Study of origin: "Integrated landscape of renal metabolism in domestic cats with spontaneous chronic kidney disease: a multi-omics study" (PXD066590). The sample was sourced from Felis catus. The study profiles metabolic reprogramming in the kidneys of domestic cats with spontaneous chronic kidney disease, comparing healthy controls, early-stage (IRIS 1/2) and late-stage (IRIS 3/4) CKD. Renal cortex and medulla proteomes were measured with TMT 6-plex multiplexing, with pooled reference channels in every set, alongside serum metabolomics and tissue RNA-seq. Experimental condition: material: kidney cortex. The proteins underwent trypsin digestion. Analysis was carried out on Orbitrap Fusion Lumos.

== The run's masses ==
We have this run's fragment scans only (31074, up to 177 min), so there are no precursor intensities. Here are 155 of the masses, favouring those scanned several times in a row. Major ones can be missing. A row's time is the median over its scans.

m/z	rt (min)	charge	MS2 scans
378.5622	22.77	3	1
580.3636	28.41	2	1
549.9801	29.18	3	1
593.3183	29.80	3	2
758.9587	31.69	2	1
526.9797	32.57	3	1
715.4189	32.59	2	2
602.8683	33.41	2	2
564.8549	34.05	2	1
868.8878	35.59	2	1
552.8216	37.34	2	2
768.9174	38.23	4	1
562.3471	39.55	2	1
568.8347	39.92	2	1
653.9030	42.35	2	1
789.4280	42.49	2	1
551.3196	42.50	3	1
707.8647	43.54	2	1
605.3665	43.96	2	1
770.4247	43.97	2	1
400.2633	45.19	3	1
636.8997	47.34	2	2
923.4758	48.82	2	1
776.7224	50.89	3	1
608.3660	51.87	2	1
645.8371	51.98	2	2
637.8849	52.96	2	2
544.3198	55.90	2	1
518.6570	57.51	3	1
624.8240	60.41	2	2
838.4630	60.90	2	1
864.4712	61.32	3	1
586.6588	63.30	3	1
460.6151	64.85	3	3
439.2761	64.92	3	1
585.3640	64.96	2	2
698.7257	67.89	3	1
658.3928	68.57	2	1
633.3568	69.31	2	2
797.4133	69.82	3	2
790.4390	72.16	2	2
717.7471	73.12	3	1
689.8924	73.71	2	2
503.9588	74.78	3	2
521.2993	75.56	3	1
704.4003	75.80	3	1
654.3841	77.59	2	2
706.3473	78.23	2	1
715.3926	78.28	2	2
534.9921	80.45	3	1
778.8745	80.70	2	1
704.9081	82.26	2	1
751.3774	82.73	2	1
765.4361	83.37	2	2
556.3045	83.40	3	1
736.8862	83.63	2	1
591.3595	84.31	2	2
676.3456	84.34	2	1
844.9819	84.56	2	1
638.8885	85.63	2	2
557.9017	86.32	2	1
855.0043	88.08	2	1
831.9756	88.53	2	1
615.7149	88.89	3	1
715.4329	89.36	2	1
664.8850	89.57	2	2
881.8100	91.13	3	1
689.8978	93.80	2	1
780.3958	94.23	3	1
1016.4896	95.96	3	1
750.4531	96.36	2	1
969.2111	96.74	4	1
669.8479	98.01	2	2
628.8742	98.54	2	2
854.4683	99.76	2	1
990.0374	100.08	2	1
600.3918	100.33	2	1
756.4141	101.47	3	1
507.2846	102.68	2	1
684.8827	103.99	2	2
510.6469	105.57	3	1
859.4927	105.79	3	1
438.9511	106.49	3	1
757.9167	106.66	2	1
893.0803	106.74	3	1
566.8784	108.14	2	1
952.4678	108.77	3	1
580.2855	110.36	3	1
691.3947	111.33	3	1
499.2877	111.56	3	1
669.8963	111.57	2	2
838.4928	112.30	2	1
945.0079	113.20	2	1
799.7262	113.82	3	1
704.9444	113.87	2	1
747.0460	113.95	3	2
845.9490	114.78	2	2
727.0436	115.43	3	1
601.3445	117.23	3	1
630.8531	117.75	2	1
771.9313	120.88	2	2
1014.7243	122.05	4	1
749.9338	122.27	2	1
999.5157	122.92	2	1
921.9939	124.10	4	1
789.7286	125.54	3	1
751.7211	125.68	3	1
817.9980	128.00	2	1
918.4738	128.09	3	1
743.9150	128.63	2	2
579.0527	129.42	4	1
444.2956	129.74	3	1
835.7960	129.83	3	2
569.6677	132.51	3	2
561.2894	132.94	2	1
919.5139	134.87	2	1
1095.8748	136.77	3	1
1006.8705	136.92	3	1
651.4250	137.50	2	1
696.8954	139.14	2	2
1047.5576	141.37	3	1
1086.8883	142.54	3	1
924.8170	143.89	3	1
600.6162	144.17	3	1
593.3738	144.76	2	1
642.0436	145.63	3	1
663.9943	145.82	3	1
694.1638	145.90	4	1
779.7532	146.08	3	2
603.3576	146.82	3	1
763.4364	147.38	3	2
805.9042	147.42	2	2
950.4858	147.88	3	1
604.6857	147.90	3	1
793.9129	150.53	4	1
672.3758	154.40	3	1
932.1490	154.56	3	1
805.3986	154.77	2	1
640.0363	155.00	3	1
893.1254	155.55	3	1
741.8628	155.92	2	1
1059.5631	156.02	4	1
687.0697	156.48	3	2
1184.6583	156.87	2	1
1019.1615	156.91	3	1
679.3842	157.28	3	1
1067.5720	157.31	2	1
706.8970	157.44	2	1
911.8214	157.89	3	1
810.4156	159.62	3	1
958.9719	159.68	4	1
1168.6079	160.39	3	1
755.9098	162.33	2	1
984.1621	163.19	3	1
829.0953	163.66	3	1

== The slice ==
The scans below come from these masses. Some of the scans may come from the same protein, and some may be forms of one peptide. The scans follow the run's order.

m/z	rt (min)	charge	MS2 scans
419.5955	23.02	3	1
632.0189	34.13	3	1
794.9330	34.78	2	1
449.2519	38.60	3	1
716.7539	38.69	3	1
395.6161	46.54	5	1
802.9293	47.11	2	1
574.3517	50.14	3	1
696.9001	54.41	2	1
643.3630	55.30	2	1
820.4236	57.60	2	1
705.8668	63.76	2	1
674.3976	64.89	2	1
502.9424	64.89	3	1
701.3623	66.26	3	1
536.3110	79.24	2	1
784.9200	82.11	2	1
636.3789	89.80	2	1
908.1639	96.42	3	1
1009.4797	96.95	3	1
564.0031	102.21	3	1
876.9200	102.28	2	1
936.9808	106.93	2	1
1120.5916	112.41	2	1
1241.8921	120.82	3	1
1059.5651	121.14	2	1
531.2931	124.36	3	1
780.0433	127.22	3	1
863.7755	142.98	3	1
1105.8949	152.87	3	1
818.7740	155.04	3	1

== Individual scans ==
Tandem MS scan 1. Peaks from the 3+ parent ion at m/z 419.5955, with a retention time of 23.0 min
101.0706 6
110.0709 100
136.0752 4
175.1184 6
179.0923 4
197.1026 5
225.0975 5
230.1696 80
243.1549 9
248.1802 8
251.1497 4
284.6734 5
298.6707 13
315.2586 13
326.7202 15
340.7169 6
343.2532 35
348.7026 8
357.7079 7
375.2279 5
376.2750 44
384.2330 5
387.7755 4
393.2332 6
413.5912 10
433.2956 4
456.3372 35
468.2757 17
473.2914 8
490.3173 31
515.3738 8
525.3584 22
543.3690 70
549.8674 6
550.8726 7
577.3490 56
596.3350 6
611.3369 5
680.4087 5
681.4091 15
Ion assignments:
- imm. H, 110.0709
- internal SH-CO, 197.1026
- internal SH, 225.0975
- cleaved tag, 230.1696
- a1, 315.2586
- b4++, 340.7169
- b1, 343.2532
- y4-H2O++, 348.7026
- y4++, 357.7079
- b5-H2O++, 375.2279
- y1, 376.2750
- b5++, 384.2330
- parent-H2O+++, 413.5912
- b2, 456.3372
- y2-NH3, 473.2914
- y2, 490.3173
- a3, 515.3738
- b3-H2O, 525.3584
- b3, 543.3690
- y3, 577.3490
Match: (+229.16)-IISHSNK(+229.16)
Probability: 99%
Protein: Cubilin (CUBN, A0ABI7YTC7)

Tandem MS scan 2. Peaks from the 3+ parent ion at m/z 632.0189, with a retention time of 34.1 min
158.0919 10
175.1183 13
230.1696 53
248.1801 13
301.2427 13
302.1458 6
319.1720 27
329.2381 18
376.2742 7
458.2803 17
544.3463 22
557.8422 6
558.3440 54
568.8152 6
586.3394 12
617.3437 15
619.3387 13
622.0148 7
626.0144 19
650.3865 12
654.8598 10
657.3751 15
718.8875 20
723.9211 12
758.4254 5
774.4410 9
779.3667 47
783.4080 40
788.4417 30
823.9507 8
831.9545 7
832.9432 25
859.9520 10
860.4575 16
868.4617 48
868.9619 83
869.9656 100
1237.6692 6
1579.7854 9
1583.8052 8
Ion assignments:
- y1-NH3, 158.0919
- y1, 175.1183
- cleaved tag, 230.1696
- a1, 301.2427
- y3-NH3, 302.1458
- y3, 319.1720
- b1, 329.2381
- b2, 458.2803
- b6++, 558.3440
- y8++, 568.8152
- b3, 586.3394
- y9++, 619.3387
- parent-H2O+++, 626.0144
- b8++, 650.3865
- y10++, 654.8598
- b4, 657.3751
- y11++, 718.8875
- b9++, 723.9211
- b5, 758.4254
- y7, 779.3667
- y12++, 783.4080
- b10++, 788.4417
- b11++, 831.9545
- y9, 1237.6692
Match: (+229.16)-VEQATK(+229.16)PSFESGR
Probability: 99%
Protein: RRM domain-containing protein (A0ABI7WIZ7)

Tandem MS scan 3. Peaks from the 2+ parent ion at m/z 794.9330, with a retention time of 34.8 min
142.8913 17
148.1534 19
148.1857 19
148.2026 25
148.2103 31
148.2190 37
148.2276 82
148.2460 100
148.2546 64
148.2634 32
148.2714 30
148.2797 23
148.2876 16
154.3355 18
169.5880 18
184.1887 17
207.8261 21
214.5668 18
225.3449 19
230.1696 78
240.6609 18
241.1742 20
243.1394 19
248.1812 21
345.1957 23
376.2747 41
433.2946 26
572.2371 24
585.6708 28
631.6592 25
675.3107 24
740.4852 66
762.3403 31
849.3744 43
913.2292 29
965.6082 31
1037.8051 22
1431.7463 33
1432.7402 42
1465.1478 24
Ion assignments:
- cleaved tag, 230.1696
- b1, 345.1957
- y1, 376.2747
- y2, 433.2946
- b5, 675.3107
- y5, 740.4852
- b6, 762.3403
- b7, 849.3744
Match: (+229.16)-DGGSESSPPLGK(+229.16)
Probability: 99%
Protein: Cubilin (CUBN, A0ABI7YTC7)

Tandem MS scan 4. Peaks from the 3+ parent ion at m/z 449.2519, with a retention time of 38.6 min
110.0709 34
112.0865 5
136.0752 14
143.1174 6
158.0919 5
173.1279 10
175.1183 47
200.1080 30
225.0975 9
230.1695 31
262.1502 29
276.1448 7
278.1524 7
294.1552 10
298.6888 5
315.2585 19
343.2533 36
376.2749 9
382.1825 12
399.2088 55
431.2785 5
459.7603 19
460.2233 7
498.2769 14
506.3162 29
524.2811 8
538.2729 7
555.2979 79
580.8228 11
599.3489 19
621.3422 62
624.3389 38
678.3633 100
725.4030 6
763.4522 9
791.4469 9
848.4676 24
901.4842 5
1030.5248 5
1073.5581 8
Ion assignments:
- imm. H, 110.0709
- imm. R-NH3, 112.0865
- imm. Y, 136.0752
- y1-NH3, 158.0919
- y1, 175.1183
- y3++, 200.1080
- internal HS, 225.0975
- cleaved tag, 230.1695
- y2, 262.1502
- y5++, 278.1524
- internal GVH, 294.1552
- a1, 315.2585
- b1, 343.2533
- y3-NH3, 382.1825
- y3, 399.2088
- y4, 498.2769
- b2, 506.3162
- y5-NH3, 538.2729
- y5, 555.2979
- b3, 621.3422
- b4, 678.3633
- y7, 725.4030
- a5, 763.4522
- b5, 791.4469
- b6, 848.4676
Match: (+229.16)-IYDGLGVHSR
Probability: 99%
Protein: Cubilin (CUBN, A0ABI7YTC7)

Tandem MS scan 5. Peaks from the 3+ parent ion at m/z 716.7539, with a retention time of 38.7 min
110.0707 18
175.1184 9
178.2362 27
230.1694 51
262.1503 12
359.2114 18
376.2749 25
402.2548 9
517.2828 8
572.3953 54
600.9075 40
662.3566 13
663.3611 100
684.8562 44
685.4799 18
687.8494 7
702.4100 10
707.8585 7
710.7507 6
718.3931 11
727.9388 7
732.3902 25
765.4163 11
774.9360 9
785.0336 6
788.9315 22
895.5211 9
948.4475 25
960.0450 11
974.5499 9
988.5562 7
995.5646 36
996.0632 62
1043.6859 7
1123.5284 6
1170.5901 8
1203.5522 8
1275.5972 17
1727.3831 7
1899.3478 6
Ion assignments:
- cleaved tag, 230.1694
- b1, 359.2114
- y1, 376.2749
- a2, 402.2548
- b3, 517.2828
- y3, 572.3953
- y7++, 600.9075
- y4, 685.4799
- parent-H2O+++, 710.7507
- b10++, 732.3902
- b11++, 788.9315
- y13++, 895.5211
- b7, 948.4475
Match: (+229.16)-EASSTQDTGK(+229.16)LPVK(+229.16)
Probability: 90%
Protein: Tyrosine-protein kinase (CSK, A0ABI8A1D8)

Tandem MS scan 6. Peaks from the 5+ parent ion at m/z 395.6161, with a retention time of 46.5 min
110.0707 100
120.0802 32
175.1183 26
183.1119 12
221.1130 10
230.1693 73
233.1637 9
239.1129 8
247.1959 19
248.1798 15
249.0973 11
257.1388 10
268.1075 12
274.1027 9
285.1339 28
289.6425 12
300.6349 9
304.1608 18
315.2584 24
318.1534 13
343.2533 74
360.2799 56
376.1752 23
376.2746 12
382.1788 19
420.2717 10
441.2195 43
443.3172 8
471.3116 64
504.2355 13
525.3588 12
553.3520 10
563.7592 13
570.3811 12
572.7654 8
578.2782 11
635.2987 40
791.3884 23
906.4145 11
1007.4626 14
Ion assignments:
- imm. H, 110.0707
- imm. F, 120.0802
- y1, 175.1183
- y3++, 221.1130
- cleaved tag, 230.1693
- internal HT, 239.1129
- internal FH-CO, 257.1388
- internal TDG, 274.1027
- internal FH, 285.1339
- y4++, 289.6425
- y2, 304.1608
- a1, 315.2584
- y5++, 318.1534
- b1, 343.2533
- y10+++, 382.1788
- y3, 441.2195
- a2, 443.3172
- b2, 471.3116
- y9++, 504.2355
- b3-NH3, 553.3520
- y10-H2O++, 563.7592
- b3, 570.3811
- y10++, 572.7654
- y4, 578.2782
- y5, 635.2987
- y7, 791.3884
- y8, 906.4145
- y9, 1007.4626
Match: (+229.16)-LQVLFHTDGVGHHER
Probability: 99%
Protein: Cubilin (CUBN, A0ABI7YTC7)

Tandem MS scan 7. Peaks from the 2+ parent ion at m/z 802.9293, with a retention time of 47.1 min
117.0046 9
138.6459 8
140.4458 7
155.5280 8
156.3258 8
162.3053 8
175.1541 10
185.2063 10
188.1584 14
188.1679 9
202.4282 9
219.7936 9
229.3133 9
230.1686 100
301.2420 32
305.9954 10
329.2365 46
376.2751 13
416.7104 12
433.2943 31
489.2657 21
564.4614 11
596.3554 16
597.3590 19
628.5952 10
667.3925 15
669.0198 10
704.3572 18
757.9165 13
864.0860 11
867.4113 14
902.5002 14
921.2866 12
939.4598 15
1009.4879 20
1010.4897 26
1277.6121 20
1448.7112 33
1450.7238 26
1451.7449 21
Ion assignments:
- cleaved tag, 230.1686
- a1, 301.2420
- b1, 329.2365
- y1, 376.2751
- y2, 433.2943
- b2, 489.2657
- y3, 596.3554
- y4, 667.3925
- b4, 704.3572
- b5, 867.4113
- b7, 1009.4879
- b7 13C, 1010.4897
Match: (+229.16)-VC(+57.02)SQYAAYGK(+229.16)
Probability: 99%
Protein: Vitamin D-binding protein (GC, A0ABI7XRM3)

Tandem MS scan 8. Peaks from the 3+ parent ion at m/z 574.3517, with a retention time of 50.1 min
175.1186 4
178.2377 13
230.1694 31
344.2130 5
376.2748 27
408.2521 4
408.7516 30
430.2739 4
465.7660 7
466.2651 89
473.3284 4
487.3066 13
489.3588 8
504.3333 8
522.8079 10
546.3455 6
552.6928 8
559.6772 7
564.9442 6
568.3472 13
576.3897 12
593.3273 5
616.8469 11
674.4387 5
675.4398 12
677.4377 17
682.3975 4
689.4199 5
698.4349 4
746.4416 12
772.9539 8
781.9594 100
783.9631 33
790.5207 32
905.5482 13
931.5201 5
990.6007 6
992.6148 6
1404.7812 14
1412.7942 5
Ion assignments:
- cleaved tag, 230.1694
- b1, 344.2130
- y1, 376.2748
- b3++, 408.7516
- b4++, 466.2651
- y2, 489.3588
- b5++, 522.8079
- parent-H2O+++, 568.3472
- y3, 576.3897
- b7++, 616.8469
- y4, 677.4377
- y8++, 689.4199
- y5, 790.5207
- y6, 905.5482
- b4, 931.5201
Match: (+229.16)-NK(+229.16)DDITSLK(+229.16)
Probability: 99%
Protein: Cubilin (CUBN, A0ABI7YTC7)

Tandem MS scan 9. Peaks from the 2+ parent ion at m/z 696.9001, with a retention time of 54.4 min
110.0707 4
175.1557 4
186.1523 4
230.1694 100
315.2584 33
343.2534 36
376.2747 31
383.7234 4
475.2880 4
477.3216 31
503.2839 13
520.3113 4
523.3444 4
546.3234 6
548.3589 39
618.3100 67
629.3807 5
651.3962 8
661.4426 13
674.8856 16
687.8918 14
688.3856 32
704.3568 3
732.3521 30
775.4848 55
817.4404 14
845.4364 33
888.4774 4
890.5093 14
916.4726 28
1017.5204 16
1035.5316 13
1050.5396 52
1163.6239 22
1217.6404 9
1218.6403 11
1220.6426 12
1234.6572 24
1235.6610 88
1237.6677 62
Ion assignments:
- cleaved tag, 230.1694
- a1, 315.2584
- b1, 343.2534
- y1, 376.2747
- a2, 475.2880
- y2, 477.3216
- b2, 503.2839
- y3, 548.3589
- b3, 618.3100
- y4, 661.4426
- parent-H2O++, 687.8918
- parent-NH3++, 688.3856
- a4, 704.3568
- b4, 732.3521
- y5, 775.4848
- a5, 817.4404
- b5, 845.4364
- a6, 888.4774
- y6, 890.5093
- b6, 916.4726
- b7, 1017.5204
- y7, 1050.5396
Match: (+229.16)-IC(+57.02)DNLATK(+229.16)
Probability: 99%
Protein: Vitamin D-binding protein (GC, A0ABI7XRM3)

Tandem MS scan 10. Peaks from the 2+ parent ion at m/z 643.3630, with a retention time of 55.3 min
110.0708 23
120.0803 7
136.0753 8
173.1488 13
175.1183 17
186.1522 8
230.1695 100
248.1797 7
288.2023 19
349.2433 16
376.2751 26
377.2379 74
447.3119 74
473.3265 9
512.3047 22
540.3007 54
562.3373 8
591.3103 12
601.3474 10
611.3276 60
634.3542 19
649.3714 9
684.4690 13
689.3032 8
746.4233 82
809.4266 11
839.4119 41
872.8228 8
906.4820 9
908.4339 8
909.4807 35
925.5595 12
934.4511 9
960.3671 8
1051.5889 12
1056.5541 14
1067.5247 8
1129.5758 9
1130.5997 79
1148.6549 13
Ion assignments:
- imm. F, 120.0803
- imm. Y, 136.0753
- cleaved tag, 230.1695
- a1, 349.2433
- y1, 376.2751
- b1, 377.2379
- y2, 447.3119
- a2, 512.3047
- b2, 540.3007
- y3, 562.3373
- parent-H2O++, 634.3542
- y4, 649.3714
- y5, 746.4233
- b5, 839.4119
- y6, 909.4807
Match: (+229.16)-FYPSDAK(+229.16)
Probability: 99%
Protein: Matrilysin (MMP7, P55032)

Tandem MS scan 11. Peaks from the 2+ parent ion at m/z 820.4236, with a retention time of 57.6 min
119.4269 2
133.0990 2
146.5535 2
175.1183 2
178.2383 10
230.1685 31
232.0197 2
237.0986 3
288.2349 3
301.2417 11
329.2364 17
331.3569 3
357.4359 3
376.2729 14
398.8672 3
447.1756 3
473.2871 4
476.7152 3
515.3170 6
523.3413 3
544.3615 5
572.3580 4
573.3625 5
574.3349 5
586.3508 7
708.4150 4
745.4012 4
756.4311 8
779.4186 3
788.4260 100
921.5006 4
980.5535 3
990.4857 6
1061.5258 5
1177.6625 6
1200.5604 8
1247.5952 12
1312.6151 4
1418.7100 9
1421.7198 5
Ion assignments:
- cleaved tag, 230.1685
- a1, 301.2417
- b1, 329.2364
- y1, 376.2729
- y2-H2O, 473.2871
- b2, 515.3170
- b3, 586.3508
- parent-CH4SO++, 788.4260
- y8-CH4SO, 1061.5258
Match: (+229.16)-VWAGTEEM(+15.99)DK(+229.16)
Probability: 90%
Protein: Cubilin (CUBN, A0ABI7YTC7)

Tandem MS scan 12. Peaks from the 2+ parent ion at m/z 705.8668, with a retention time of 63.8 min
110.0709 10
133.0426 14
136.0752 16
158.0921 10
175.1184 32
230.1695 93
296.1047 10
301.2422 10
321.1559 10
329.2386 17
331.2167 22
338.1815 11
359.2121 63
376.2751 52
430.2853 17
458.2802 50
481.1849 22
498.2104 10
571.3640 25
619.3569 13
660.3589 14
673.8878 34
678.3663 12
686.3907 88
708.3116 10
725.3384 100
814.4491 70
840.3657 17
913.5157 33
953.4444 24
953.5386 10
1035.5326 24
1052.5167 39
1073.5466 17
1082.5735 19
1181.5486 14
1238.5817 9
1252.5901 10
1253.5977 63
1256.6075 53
Ion assignments:
- imm. C(cam), 133.0426
- imm. Y, 136.0752
- y1-NH3, 158.0921
- y1, 175.1184
- cleaved tag, 230.1695
- y2-NH3, 321.1559
- a1, 331.2167
- y2, 338.1815
- b1, 359.2121
- a2, 430.2853
- b2, 458.2802
- y3-NH3, 481.1849
- y3, 498.2104
- b3, 571.3640
- b4, 686.3907
- y5-NH3, 708.3116
- y5, 725.3384
- b5, 814.4491
- y6, 840.3657
- b6, 913.5157
- y7, 953.4444
- y8, 1052.5167
- b7, 1073.5466
Match: (+229.16)-EVLDQVC(+57.02)YR
Probability: 99%
Protein: Splicing factor 3a subunit 1 (SF3A1, A0ABI7YLY1)

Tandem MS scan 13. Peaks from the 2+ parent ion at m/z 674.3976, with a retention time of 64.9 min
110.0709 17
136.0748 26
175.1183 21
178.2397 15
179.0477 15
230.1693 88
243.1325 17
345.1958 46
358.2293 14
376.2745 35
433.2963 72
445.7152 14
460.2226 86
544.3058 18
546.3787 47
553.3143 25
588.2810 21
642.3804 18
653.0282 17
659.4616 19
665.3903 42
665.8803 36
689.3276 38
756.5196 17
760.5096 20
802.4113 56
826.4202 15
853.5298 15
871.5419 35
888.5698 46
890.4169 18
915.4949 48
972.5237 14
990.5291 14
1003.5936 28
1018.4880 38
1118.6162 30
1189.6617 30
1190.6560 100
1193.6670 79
Ion assignments:
- cleaved tag, 230.1693
- b1, 345.1958
- y1, 376.2745
- y2, 433.2963
- b2, 460.2226
- y3, 546.3787
- b3, 588.2810
- y4, 659.4616
- parent-H2O++, 665.3903
- parent-NH3++, 665.8803
- b4, 689.3276
- y5, 760.5096
- b5, 802.4113
- y6-NH3, 871.5419
- y6, 888.5698
- b6, 915.4949
- b7, 972.5237
- y7, 1003.5936
Match: (+229.16)-DDQTLLGK(+229.16)
Probability: 99%
Protein: Cubilin (CUBN, A0ABI7YTC7)

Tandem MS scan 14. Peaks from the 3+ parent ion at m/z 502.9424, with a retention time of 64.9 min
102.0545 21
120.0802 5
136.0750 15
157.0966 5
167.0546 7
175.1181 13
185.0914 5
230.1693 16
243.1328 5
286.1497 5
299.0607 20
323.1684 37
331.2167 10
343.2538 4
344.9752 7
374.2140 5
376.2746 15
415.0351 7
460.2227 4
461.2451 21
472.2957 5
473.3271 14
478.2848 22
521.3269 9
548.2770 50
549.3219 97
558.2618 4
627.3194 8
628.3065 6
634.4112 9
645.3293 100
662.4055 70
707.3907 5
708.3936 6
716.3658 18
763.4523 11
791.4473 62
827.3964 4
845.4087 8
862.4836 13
Ion assignments:
- imm. E, 102.0545
- imm. F, 120.0802
- internal PS-CO, 157.0966
- y1, 175.1181
- internal PS, 185.0914
- cleaved tag, 230.1693
- internal LE, 243.1328
- y2-NH3, 286.1497
- y6++, 323.1684
- b1, 331.2167
- y3, 374.2140
- y4, 461.2451
- b2, 478.2848
- a3, 521.3269
- y5, 548.2770
- b3, 549.3219
- y6-H2O, 627.3194
- y6-NH3, 628.3065
- a4, 634.4112
- y6, 645.3293
- b4, 662.4055
- y7, 716.3658
- a5, 763.4523
- b5, 791.4473
- y8-H2O, 827.3964
- y8, 845.4087
- b6, 862.4836
Match: (+229.16)-TFALEAPSSAQR
Probability: 99%
Protein: Cubilin (CUBN, A0ABI7YTC7)

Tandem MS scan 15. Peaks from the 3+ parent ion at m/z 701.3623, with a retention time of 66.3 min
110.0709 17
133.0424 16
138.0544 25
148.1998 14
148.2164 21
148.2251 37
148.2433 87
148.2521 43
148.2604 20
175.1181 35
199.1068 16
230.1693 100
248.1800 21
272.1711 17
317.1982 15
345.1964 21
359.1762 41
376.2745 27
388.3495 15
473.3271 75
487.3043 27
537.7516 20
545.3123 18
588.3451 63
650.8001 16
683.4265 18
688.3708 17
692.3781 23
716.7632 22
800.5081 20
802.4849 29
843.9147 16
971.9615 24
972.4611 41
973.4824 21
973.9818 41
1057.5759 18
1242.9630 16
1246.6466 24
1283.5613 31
Ion assignments:
- imm. C(cam), 133.0424
- y1, 175.1181
- cleaved tag, 230.1693
- y2, 272.1711
- b1, 317.1982
- y5++, 359.1762
- b3, 487.3043
- y8++, 537.7516
- y10++, 650.8001
- b5-H2O, 683.4265
- b6, 802.4849
- y14++, 843.9147
- y10-NH3, 1283.5613
Match: (+229.16)-SVATITPEELDC(+57.02)ERPR
Probability: 99%
Protein: Peroxidasin (PXDN, A0ABI7VQP0)

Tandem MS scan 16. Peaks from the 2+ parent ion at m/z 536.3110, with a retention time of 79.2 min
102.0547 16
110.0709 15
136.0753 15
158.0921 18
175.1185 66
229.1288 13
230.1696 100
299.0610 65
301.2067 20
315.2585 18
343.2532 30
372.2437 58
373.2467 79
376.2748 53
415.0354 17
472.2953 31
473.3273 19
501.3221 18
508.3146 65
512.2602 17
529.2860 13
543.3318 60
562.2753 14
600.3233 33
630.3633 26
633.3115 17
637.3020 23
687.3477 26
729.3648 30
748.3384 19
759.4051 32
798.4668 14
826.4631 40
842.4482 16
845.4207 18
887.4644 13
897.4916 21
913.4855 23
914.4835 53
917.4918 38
Ion assignments:
- imm. E, 102.0547
- y1-NH3, 158.0921
- y1, 175.1185
- y2-NH3, 229.1288
- cleaved tag, 230.1696
- a1, 315.2585
- b1, 343.2532
- b2, 472.2953
- y4-NH3, 512.2602
- y4, 529.2860
- b3, 543.3318
- y5, 600.3233
- y6, 729.3648
- a5, 798.4668
- b5, 826.4631
- b6, 897.4916
Match: (+229.16)-IEAPWAR
Probability: 99%
Protein: Large ribosomal subunit protein bL17m (MRPL17, A0ABI7ZAB8)

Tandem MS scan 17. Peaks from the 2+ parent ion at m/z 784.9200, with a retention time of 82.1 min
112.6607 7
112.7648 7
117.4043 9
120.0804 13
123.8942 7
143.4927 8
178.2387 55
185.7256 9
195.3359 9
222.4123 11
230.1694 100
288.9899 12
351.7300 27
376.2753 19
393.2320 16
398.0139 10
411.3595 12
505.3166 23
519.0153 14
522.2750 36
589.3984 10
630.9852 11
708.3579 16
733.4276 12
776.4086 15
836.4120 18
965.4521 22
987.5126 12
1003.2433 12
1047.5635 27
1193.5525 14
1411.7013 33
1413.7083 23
Ion assignments:
- cleaved tag, 230.1694
- y1, 376.2753
- b1, 393.2320
- y2, 505.3166
- b2, 522.2750
- b3, 708.3579
- y4, 733.4276
- parent-NH3++, 776.4086
- b4, 836.4120
- b5, 965.4521
- y6, 1047.5635
Match: (+229.16)-YEWQEVEK(+229.16)
Probability: 99%
Protein: Cyclin-dependent kinase inhibitor 1B (CDKN1B, O19001)

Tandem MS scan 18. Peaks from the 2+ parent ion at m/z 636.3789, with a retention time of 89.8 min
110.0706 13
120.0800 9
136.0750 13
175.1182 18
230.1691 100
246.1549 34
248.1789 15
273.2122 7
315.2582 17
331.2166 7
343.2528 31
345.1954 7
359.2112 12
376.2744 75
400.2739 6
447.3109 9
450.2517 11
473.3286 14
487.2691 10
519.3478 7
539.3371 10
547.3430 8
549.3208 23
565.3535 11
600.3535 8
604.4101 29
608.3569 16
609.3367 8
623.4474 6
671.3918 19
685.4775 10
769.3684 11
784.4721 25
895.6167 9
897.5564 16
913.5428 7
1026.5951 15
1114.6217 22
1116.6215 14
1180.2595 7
Ion assignments:
- y1, 175.1182
- cleaved tag, 230.1691
- y2, 246.1549
- a1, 331.2166
- b1, 359.2112
- b2, 487.2691
- b3, 600.3535
- b4, 671.3918
- b5, 784.4721
- b6, 897.5564
- y8, 913.5428
- b7, 1026.5951
Match: (+229.16)-EQLALLEAR
Probability: 99%
Protein: C2 domain-containing protein (CC2D1B, A0ABI7YW08)

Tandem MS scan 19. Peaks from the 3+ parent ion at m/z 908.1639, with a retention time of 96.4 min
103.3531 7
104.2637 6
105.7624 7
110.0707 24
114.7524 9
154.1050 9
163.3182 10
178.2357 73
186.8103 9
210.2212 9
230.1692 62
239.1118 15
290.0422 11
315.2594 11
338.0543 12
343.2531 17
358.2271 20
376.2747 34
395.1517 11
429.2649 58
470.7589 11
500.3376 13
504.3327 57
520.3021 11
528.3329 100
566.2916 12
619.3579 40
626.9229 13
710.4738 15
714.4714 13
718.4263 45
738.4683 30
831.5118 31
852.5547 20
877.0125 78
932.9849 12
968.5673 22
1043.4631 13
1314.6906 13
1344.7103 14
Ion assignments:
- imm. H, 110.0707
- cleaved tag, 230.1692
- internal TH, 239.1118
- b1, 358.2271
- y1, 376.2747
- b2, 429.2649
- a3, 500.3376
- y2, 504.3327
- b3, 528.3329
- y3, 619.3579
- a5, 710.4738
- y4, 718.4263
- b5, 738.4683
- y5, 831.5118
- y6, 968.5673
Match: (+229.16)-QAVPLIGSQANTEDTHLVDQK(+229.16)
Probability: 99%
Protein: Cyclin-dependent kinase inhibitor 1B (CDKN1B, O19001)

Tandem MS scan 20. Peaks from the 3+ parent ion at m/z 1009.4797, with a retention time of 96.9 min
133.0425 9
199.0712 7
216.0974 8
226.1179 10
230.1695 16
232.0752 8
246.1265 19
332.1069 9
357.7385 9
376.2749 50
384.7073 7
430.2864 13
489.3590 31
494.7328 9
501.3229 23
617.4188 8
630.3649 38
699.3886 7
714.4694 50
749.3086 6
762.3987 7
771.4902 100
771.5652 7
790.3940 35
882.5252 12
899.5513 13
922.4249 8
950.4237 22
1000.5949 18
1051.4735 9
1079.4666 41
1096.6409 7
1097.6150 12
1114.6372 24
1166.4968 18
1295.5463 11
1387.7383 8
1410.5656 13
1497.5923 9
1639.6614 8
Ion assignments:
- imm. C(cam), 133.0425
- internal NT, 216.0974
- internal PQ, 226.1179
- cleaved tag, 230.1695
- internal AC(+57.02), 232.0752
- internal SED, 332.1069
- y4++, 357.7385
- y1, 376.2749
- b2, 430.2864
- y2, 489.3590
- b3, 501.3229
- y3, 617.4188
- b4, 630.3649
- y4, 714.4694
- a5, 762.3987
- y5, 771.4902
- b5, 790.3940
- y6-NH3, 882.5252
- y6, 899.5513
- a6, 922.4249
- b6, 950.4237
- y7, 1000.5949
- a7, 1051.4735
- b7, 1079.4666
- y8-NH3, 1097.6150
- y8, 1114.6372
- b8, 1166.4968
- b9, 1295.5463
- b10, 1410.5656
- b11, 1497.5923
- b13, 1639.6614
Match: (+229.16)-SLAEC(+57.02)C(+57.02)ESEDSAAC(+57.02)INTQGPQLK(+229.16)
Probability: 99%
Protein: Vitamin D-binding protein (GC, A0ABI7XRM3)

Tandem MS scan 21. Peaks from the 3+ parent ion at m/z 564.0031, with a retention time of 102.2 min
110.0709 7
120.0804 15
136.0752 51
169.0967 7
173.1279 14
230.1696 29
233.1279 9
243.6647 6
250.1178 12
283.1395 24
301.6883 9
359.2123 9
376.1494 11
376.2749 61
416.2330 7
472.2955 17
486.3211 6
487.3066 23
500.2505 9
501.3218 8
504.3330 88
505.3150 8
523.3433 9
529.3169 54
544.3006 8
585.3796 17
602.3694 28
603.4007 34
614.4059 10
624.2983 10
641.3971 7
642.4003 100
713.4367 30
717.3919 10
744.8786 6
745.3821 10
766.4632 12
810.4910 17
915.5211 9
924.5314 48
Ion assignments:
- imm. Y, 136.0752
- internal PA, 169.0967
- cleaved tag, 230.1696
- internal PAN, 283.1395
- b1, 359.2123
- y1, 376.2749
- b2, 416.2330
- y2-H2O, 486.3211
- y2-NH3, 487.3066
- a3, 501.3218
- y2, 504.3330
- b3, 529.3169
- y3, 603.4007
- a4, 614.4059
- b4, 642.4003
- y4, 766.4632
- b6, 810.4910
- b7, 924.5314
Match: (+229.16)-EGIIPANYVQK(+229.16)
Probability: 99%
Protein: Tyrosine-protein kinase (CSK, A0ABI8A1D8)

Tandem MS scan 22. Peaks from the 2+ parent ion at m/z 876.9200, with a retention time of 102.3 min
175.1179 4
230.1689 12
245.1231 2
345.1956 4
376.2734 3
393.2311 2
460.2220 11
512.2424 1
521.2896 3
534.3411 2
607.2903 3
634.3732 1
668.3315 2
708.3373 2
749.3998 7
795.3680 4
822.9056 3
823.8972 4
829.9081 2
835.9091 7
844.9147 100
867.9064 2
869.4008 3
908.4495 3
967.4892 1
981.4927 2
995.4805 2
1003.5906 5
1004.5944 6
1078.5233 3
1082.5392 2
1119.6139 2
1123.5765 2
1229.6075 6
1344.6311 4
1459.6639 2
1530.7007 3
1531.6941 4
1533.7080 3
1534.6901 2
Ion assignments:
- y1, 175.1179
- cleaved tag, 230.1689
- y2-NH3, 245.1231
- b1, 345.1956
- b2, 460.2220
- y4, 512.2424
- b3, 607.2903
- b4, 708.3373
- b5, 795.3680
- parent-CH4SO++, 844.9147
- parent-H2O++, 867.9064
- b6, 908.4495
- a7, 967.4892
- y9-CH4SO, 981.4927
- b7, 995.4805
- b8-CH4SO, 1078.5233
- y10-CH4SO, 1082.5392
- y11-CH4SO, 1229.6075
- y12-CH4SO, 1344.6311
Match: (+229.16)-DDFTSLSM(+15.99)VSYSR
Probability: 99%
Protein: Vitamin D-binding protein (GC, A0ABI7XRM3)

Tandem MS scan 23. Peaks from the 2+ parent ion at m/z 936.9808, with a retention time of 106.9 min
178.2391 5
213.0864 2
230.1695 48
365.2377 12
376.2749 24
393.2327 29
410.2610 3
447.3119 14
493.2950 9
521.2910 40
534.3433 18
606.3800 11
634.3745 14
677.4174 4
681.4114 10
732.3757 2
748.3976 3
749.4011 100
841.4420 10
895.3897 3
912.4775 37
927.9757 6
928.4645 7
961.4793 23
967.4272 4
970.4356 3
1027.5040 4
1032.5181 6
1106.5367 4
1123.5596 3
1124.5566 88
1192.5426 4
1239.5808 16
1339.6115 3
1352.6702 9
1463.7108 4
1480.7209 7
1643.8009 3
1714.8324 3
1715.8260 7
Ion assignments:
- internal DP, 213.0864
- cleaved tag, 230.1695
- a1, 365.2377
- y1, 376.2749
- b1, 393.2327
- y2, 447.3119
- a2, 493.2950
- b2, 521.2910
- y3, 534.3433
- a3, 606.3800
- b3, 634.3745
- y4, 681.4114
- b4-NH3, 732.3757
- b4, 749.4011
- y5, 841.4420
- y6, 912.4775
- parent-H2O++, 927.9757
- parent-NH3++, 928.4645
- b6, 961.4793
- y7, 1027.5040
- b7, 1032.5181
- y8-H2O, 1106.5367
- y8, 1124.5566
- b8, 1192.5426
- y9, 1239.5808
- b9, 1339.6115
- y10, 1352.6702
- y11-NH3, 1463.7108
- y11, 1480.7209
Match: (+229.16)-YQIDPDAC(+57.02)FSAK(+229.16)
Probability: 99%
Protein: Non-selective voltage-gated ion channel VDAC1 (VDAC2, A0ABI8A0Q6)

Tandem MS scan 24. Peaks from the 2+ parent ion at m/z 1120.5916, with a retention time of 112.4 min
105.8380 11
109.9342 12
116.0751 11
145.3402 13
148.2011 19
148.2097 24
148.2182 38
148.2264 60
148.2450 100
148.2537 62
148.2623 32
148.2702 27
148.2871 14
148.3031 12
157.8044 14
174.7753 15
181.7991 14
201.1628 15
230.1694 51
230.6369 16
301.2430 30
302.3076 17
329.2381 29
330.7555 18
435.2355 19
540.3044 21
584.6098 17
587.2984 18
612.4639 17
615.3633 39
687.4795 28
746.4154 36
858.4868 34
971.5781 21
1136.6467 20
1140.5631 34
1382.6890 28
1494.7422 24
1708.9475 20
Ion assignments:
- cleaved tag, 230.1694
- a1, 301.2430
- b1, 329.2381
- y3, 435.2355
- b4, 615.3633
- y6, 746.4154
- b7, 858.4868
- b8, 971.5781
- y10, 1140.5631
- y12, 1382.6890
- b13, 1494.7422
Match: (+229.16)-VTGQSGVIESSGYPTLPYR
Probability: 90%
Protein: Cubilin (CUBN, A0ABI7YTC7)

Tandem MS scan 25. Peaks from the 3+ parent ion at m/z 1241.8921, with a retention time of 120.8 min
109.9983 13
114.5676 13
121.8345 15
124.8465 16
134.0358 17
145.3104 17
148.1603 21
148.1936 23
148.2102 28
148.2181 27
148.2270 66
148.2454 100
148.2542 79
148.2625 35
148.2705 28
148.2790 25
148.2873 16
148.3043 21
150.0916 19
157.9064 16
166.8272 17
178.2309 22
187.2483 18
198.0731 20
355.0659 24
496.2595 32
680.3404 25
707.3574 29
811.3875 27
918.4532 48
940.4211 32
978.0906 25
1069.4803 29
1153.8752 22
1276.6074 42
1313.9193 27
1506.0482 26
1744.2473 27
Ion assignments:
- y4, 496.2595
- b4, 680.3404
- y6, 707.3574
- b5, 811.3875
- y8, 918.4532
- b6, 940.4211
- b7, 1069.4803
- y11, 1276.6074
Match: (+229.16)-FESSMEEC(+57.02)GGDLQGPTGTFTSPNFPNPNPHSR
Probability: 90%
Protein: Cubilin (CUBN, A0ABI7YTC7)

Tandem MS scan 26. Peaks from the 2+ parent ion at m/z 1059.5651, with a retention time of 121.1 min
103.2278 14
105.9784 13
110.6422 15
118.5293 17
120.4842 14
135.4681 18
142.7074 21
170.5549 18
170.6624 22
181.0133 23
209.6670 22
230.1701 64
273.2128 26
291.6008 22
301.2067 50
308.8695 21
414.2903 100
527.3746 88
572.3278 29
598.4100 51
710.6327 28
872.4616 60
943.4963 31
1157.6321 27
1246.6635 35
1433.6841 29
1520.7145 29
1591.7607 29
Ion assignments:
- cleaved tag, 230.1701
- a1, 273.2128
- b1, 301.2067
- b2, 414.2903
- b3, 527.3746
- b4, 598.4100
- y8, 872.4616
- y9, 943.4963
- b11, 1246.6635
- y14, 1433.6841
- y15, 1520.7145
- y16, 1591.7607
Match: (+229.16)-ALLASSC(+57.02)GSVAPASIMTPR
Probability: 90%
Protein: Cubilin (CUBN, A0ABI7YTC7)

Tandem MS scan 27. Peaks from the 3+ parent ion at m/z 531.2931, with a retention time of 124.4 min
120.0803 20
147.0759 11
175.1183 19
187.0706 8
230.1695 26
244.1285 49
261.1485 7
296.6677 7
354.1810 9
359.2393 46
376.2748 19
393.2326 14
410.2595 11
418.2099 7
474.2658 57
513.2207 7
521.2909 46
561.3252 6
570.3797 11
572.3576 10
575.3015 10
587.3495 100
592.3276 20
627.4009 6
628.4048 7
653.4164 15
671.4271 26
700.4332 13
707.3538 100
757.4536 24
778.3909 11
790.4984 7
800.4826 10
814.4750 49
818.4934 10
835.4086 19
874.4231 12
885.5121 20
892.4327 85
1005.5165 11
Ion assignments:
- y1, 175.1183
- internal AD, 187.0706
- cleaved tag, 230.1695
- y3, 359.2393
- b1, 393.2326
- y4, 474.2658
- b2, 521.2909
- b3-NH3, 575.3015
- y5, 587.3495
- b3, 592.3276
- y6, 700.4332
- b4, 707.3538
- y7, 757.4536
- b5, 778.3909
- y8, 814.4750
- b6, 835.4086
- b7-H2O, 874.4231
- y9, 885.5121
- b7, 892.4327
- b8, 1005.5165
Match: (+229.16)-YQADAGGLLDLAR
Probability: 99%
Protein: Acyl-CoA thioesterase 2 (LOC101092274, A0ABI8A1C5)

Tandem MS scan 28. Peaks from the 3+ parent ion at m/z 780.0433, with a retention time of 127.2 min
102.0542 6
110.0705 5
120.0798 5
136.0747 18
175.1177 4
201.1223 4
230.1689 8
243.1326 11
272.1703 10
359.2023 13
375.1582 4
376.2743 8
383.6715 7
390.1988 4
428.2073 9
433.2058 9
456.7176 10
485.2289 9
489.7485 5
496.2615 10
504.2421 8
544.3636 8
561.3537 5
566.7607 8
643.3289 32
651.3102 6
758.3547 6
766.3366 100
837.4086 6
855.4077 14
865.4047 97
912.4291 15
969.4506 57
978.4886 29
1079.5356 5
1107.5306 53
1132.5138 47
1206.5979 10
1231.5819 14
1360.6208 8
Ion assignments:
- imm. E, 102.0542
- imm. H, 110.0705
- imm. F, 120.0798
- imm. Y, 136.0747
- y1, 175.1177
- cleaved tag, 230.1689
- internal LE, 243.1326
- y2, 272.1703
- y3, 359.2023
- b1, 390.1988
- y7++, 428.2073
- y8++, 456.7176
- y9++, 485.2289
- y4, 496.2615
- b2, 504.2421
- y10++, 566.7607
- y5, 643.3289
- b3, 651.3102
- y6, 758.3547
- b4, 766.3366
- a5, 837.4086
- y7, 855.4077
- b5, 865.4047
- y8, 912.4291
- y9, 969.4506
- b6, 978.4886
- a7, 1079.5356
- b7, 1107.5306
- y10, 1132.5138
- b8, 1206.5979
- y11, 1231.5819
- y12, 1360.6208
Match: (+229.16)-C(+57.02)NFDVLEVYGGPDFHSPR
Probability: 99%
Protein: Cubilin (CUBN, A0ABI7YTC7)

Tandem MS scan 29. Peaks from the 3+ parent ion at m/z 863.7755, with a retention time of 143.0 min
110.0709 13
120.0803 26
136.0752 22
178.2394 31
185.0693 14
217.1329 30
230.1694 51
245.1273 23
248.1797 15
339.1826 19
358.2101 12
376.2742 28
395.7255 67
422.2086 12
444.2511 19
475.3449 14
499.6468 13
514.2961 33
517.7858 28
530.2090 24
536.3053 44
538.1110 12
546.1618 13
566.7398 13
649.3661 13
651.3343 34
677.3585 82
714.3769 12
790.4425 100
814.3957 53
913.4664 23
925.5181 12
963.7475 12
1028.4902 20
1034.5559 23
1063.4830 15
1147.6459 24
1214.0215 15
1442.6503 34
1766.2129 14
Ion assignments:
- imm. H, 110.0709
- imm. F, 120.0803
- imm. Y, 136.0752
- internal PF-CO, 217.1329
- cleaved tag, 230.1694
- internal PF, 245.1273
- b3++, 339.1826
- internal LPF, 358.2101
- y1, 376.2742
- b4++, 395.7255
- b5++, 444.2511
- b2, 514.2961
- b6++, 517.7858
- internal PSTED, 530.2090
- y2, 536.3053
- a3, 649.3661
- y3, 651.3343
- b3, 677.3585
- b4, 790.4425
- y4, 814.3957
- y5, 913.4664
- y6, 1028.4902
- b6, 1034.5559
- b7, 1147.6459
- y10, 1442.6503
Match: (+229.16)-FHYLPFLPSTEDVYDC(+57.02)K(+229.16)
Probability: 99%
Protein: MHC class II antigen alpha chain (Feca-DRA, C6ZK73)

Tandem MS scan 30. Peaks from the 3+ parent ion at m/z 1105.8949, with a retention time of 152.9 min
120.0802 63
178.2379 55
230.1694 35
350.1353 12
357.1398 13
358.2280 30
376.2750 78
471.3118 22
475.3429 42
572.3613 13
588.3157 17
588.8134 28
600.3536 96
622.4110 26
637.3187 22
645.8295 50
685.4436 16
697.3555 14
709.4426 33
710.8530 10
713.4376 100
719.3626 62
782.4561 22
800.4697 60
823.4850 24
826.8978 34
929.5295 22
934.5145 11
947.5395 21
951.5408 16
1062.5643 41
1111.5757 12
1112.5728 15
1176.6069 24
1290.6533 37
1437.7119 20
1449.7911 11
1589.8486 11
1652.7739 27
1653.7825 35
Ion assignments:
- imm. F, 120.0802
- cleaved tag, 230.1694
- internal SFD, 350.1353
- internal PSGD, 357.1398
- b1, 358.2280
- y1, 376.2750
- b2, 471.3118
- y2, 475.3429
- a3, 572.3613
- b3, 600.3536
- y3, 622.4110
- a4, 685.4436
- y4, 709.4426
- b4, 713.4376
- b5-H2O, 782.4561
- b5, 800.4697
- y5, 823.4850
- y13++, 826.8978
- b6-H2O, 929.5295
- y6-NH3, 934.5145
- b6, 947.5395
- y6, 951.5408
- b7, 1062.5643
- y7, 1111.5757
- y7 13C, 1112.5728
- b8, 1176.6069
- b9, 1290.6533
- b10, 1437.7119
- y13, 1652.7739
- y13 13C, 1653.7825
Match: (+229.16)-QLEISFDNNFLIPSGDGQC(+57.02)QNSFVK(+229.16)
Probability: 99%
Protein: Cubilin (CUBN, A0ABI7YTC7)

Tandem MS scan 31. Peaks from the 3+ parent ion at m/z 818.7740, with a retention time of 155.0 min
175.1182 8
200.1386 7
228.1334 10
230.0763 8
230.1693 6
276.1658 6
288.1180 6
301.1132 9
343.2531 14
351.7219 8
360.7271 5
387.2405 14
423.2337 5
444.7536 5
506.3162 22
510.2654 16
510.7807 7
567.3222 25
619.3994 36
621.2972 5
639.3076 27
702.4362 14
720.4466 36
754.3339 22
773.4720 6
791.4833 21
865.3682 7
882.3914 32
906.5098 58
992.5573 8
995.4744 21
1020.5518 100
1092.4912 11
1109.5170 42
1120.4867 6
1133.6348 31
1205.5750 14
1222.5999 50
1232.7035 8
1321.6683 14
Ion assignments:
- y1, 175.1182
- internal NL-CO, 200.1386
- internal NL, 228.1334
- internal DN, 230.0763
- cleaved tag, 230.1693
- y2, 276.1658
- internal TAD, 288.1180
- internal ADN, 301.1132
- b1, 343.2531
- y3, 423.2337
- b2, 506.3162
- y4, 510.2654
- b3, 619.3994
- y5-H2O, 621.2972
- y5, 639.3076
- b4-H2O, 702.4362
- b4, 720.4466
- y6, 754.3339
- b5-H2O, 773.4720
- b5, 791.4833
- y7-NH3, 865.3682
- y7, 882.3914
- b6, 906.5098
- a7, 992.5573
- y8, 995.4744
- b7, 1020.5518
- y9-NH3, 1092.4912
- y9, 1109.5170
- b8, 1133.6348
- y10-NH3, 1205.5750
- y10, 1222.5999
- b9, 1232.7035
- y11, 1321.6683
Match: (+229.16)-IYLTADNLVLNLQDESFTR
Probability: 99%
Protein: Prohibitin (PHB2, A0ABI7YQ03)

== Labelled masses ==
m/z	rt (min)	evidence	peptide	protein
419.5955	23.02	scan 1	(+229.16)-IISHSNK(+229.16)	CUBN
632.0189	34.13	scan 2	(+229.16)-VEQATK(+229.16)PSFESGR	RRM domain-containing protein (A0ABI7WIZ7)
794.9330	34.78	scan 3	(+229.16)-DGGSESSPPLGK(+229.16)	CUBN
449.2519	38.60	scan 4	(+229.16)-IYDGLGVHSR	CUBN
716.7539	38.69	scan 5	(+229.16)-EASSTQDTGK(+229.16)LPVK(+229.16)	CSK
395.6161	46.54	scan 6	(+229.16)-LQVLFHTDGVGHHER	CUBN
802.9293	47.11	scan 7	(+229.16)-VC(+57.02)SQYAAYGK(+229.16)	Vitamin D-binding protein (A0ABI7XRM3)
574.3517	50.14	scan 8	(+229.16)-NK(+229.16)DDITSLK(+229.16)	CUBN
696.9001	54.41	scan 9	(+229.16)-IC(+57.02)DNLATK(+229.16)	Vitamin D-binding protein (A0ABI7XRM3)
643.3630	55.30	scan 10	(+229.16)-FYPSDAK(+229.16)	MMP7
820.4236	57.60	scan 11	(+229.16)-VWAGTEEM(+15.99)DK(+229.16)	CUBN
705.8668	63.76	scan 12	(+229.16)-EVLDQVC(+57.02)YR	SF3A1
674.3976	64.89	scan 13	(+229.16)-DDQTLLGK(+229.16)	CUBN
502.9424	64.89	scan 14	(+229.16)-TFALEAPSSAQR	CUBN
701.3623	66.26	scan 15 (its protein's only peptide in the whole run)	(+229.16)-SVATITPEELDC(+57.02)ERPR	PXDN (rests on one peptide)
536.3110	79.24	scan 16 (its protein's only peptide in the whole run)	(+229.16)-IEAPWAR	MRPL17 (rests on one peptide)
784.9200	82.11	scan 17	(+229.16)-YEWQEVEK(+229.16)	CDKN1B
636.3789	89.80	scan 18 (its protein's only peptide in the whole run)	(+229.16)-EQLALLEAR	CC2D1B (rests on one peptide)
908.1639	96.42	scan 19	(+229.16)-QAVPLIGSQANTEDTHLVDQK(+229.16)	CDKN1B
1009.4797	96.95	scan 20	(+229.16)-SLAEC(+57.02)C(+57.02)ESEDSAAC(+57.02)INTQGPQLK(+229.16)	Vitamin D-binding protein (A0ABI7XRM3)
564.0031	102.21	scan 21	(+229.16)-EGIIPANYVQK(+229.16)	CSK
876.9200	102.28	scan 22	(+229.16)-DDFTSLSM(+15.99)VSYSR	Vitamin D-binding protein (A0ABI7XRM3)
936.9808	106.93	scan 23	(+229.16)-YQIDPDAC(+57.02)FSAK(+229.16)	VDAC2
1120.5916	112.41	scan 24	(+229.16)-VTGQSGVIESSGYPTLPYR	CUBN
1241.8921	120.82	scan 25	(+229.16)-FESSMEEC(+57.02)GGDLQGPTGTFTSPNFPNPNPHSR	CUBN
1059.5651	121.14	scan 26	(+229.16)-ALLASSC(+57.02)GSVAPASIMTPR	CUBN
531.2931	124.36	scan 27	(+229.16)-YQADAGGLLDLAR	Acyl-CoA thioesterase 2 (A0ABI8A1C5)
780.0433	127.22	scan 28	(+229.16)-C(+57.02)NFDVLEVYGGPDFHSPR	CUBN
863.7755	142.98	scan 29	(+229.16)-FHYLPFLPSTEDVYDC(+57.02)K(+229.16)	Feca-DRA
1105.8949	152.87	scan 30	(+229.16)-QLEISFDNNFLIPSGDGQC(+57.02)QNSFVK(+229.16)	CUBN
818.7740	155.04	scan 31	(+229.16)-IYLTADNLVLNLQDESFTR	PHB2

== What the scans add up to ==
- Scans 1, 3, 4, 6, 8, 11, 13, 14, 24, 25, 26, 28 and 30: 13 peptides of Cubilin (CUBN, A0ABI7YTC7). These scans cover residues 85-93, 766-773, 1108-1119, 1129-1135, 1363-1377, 1441-1458, 1909-1918, 2337-2355, 2442-2473, 2839-2892 and 3200-3211 of its 3620 residues.
- Scans 5 and 21: 2 peptides of Tyrosine-protein kinase (CSK, A0ABI8A1D8). These scans cover residues 57-67 and 338-351 of its 450 residues.
- Scans 7, 9, 20 and 22: 4 peptides of Vitamin D-binding protein (GC, A0ABI7XRM3). These scans cover residues 38-50, 219-228, 285-292 and 371-393 of its 474 residues.
- Scans 17 and 19: 2 peptides of Cyclin-dependent kinase inhibitor 1B (CDKN1B, O19001). These scans cover residues 74-81 and 114-134 of its 198 residues.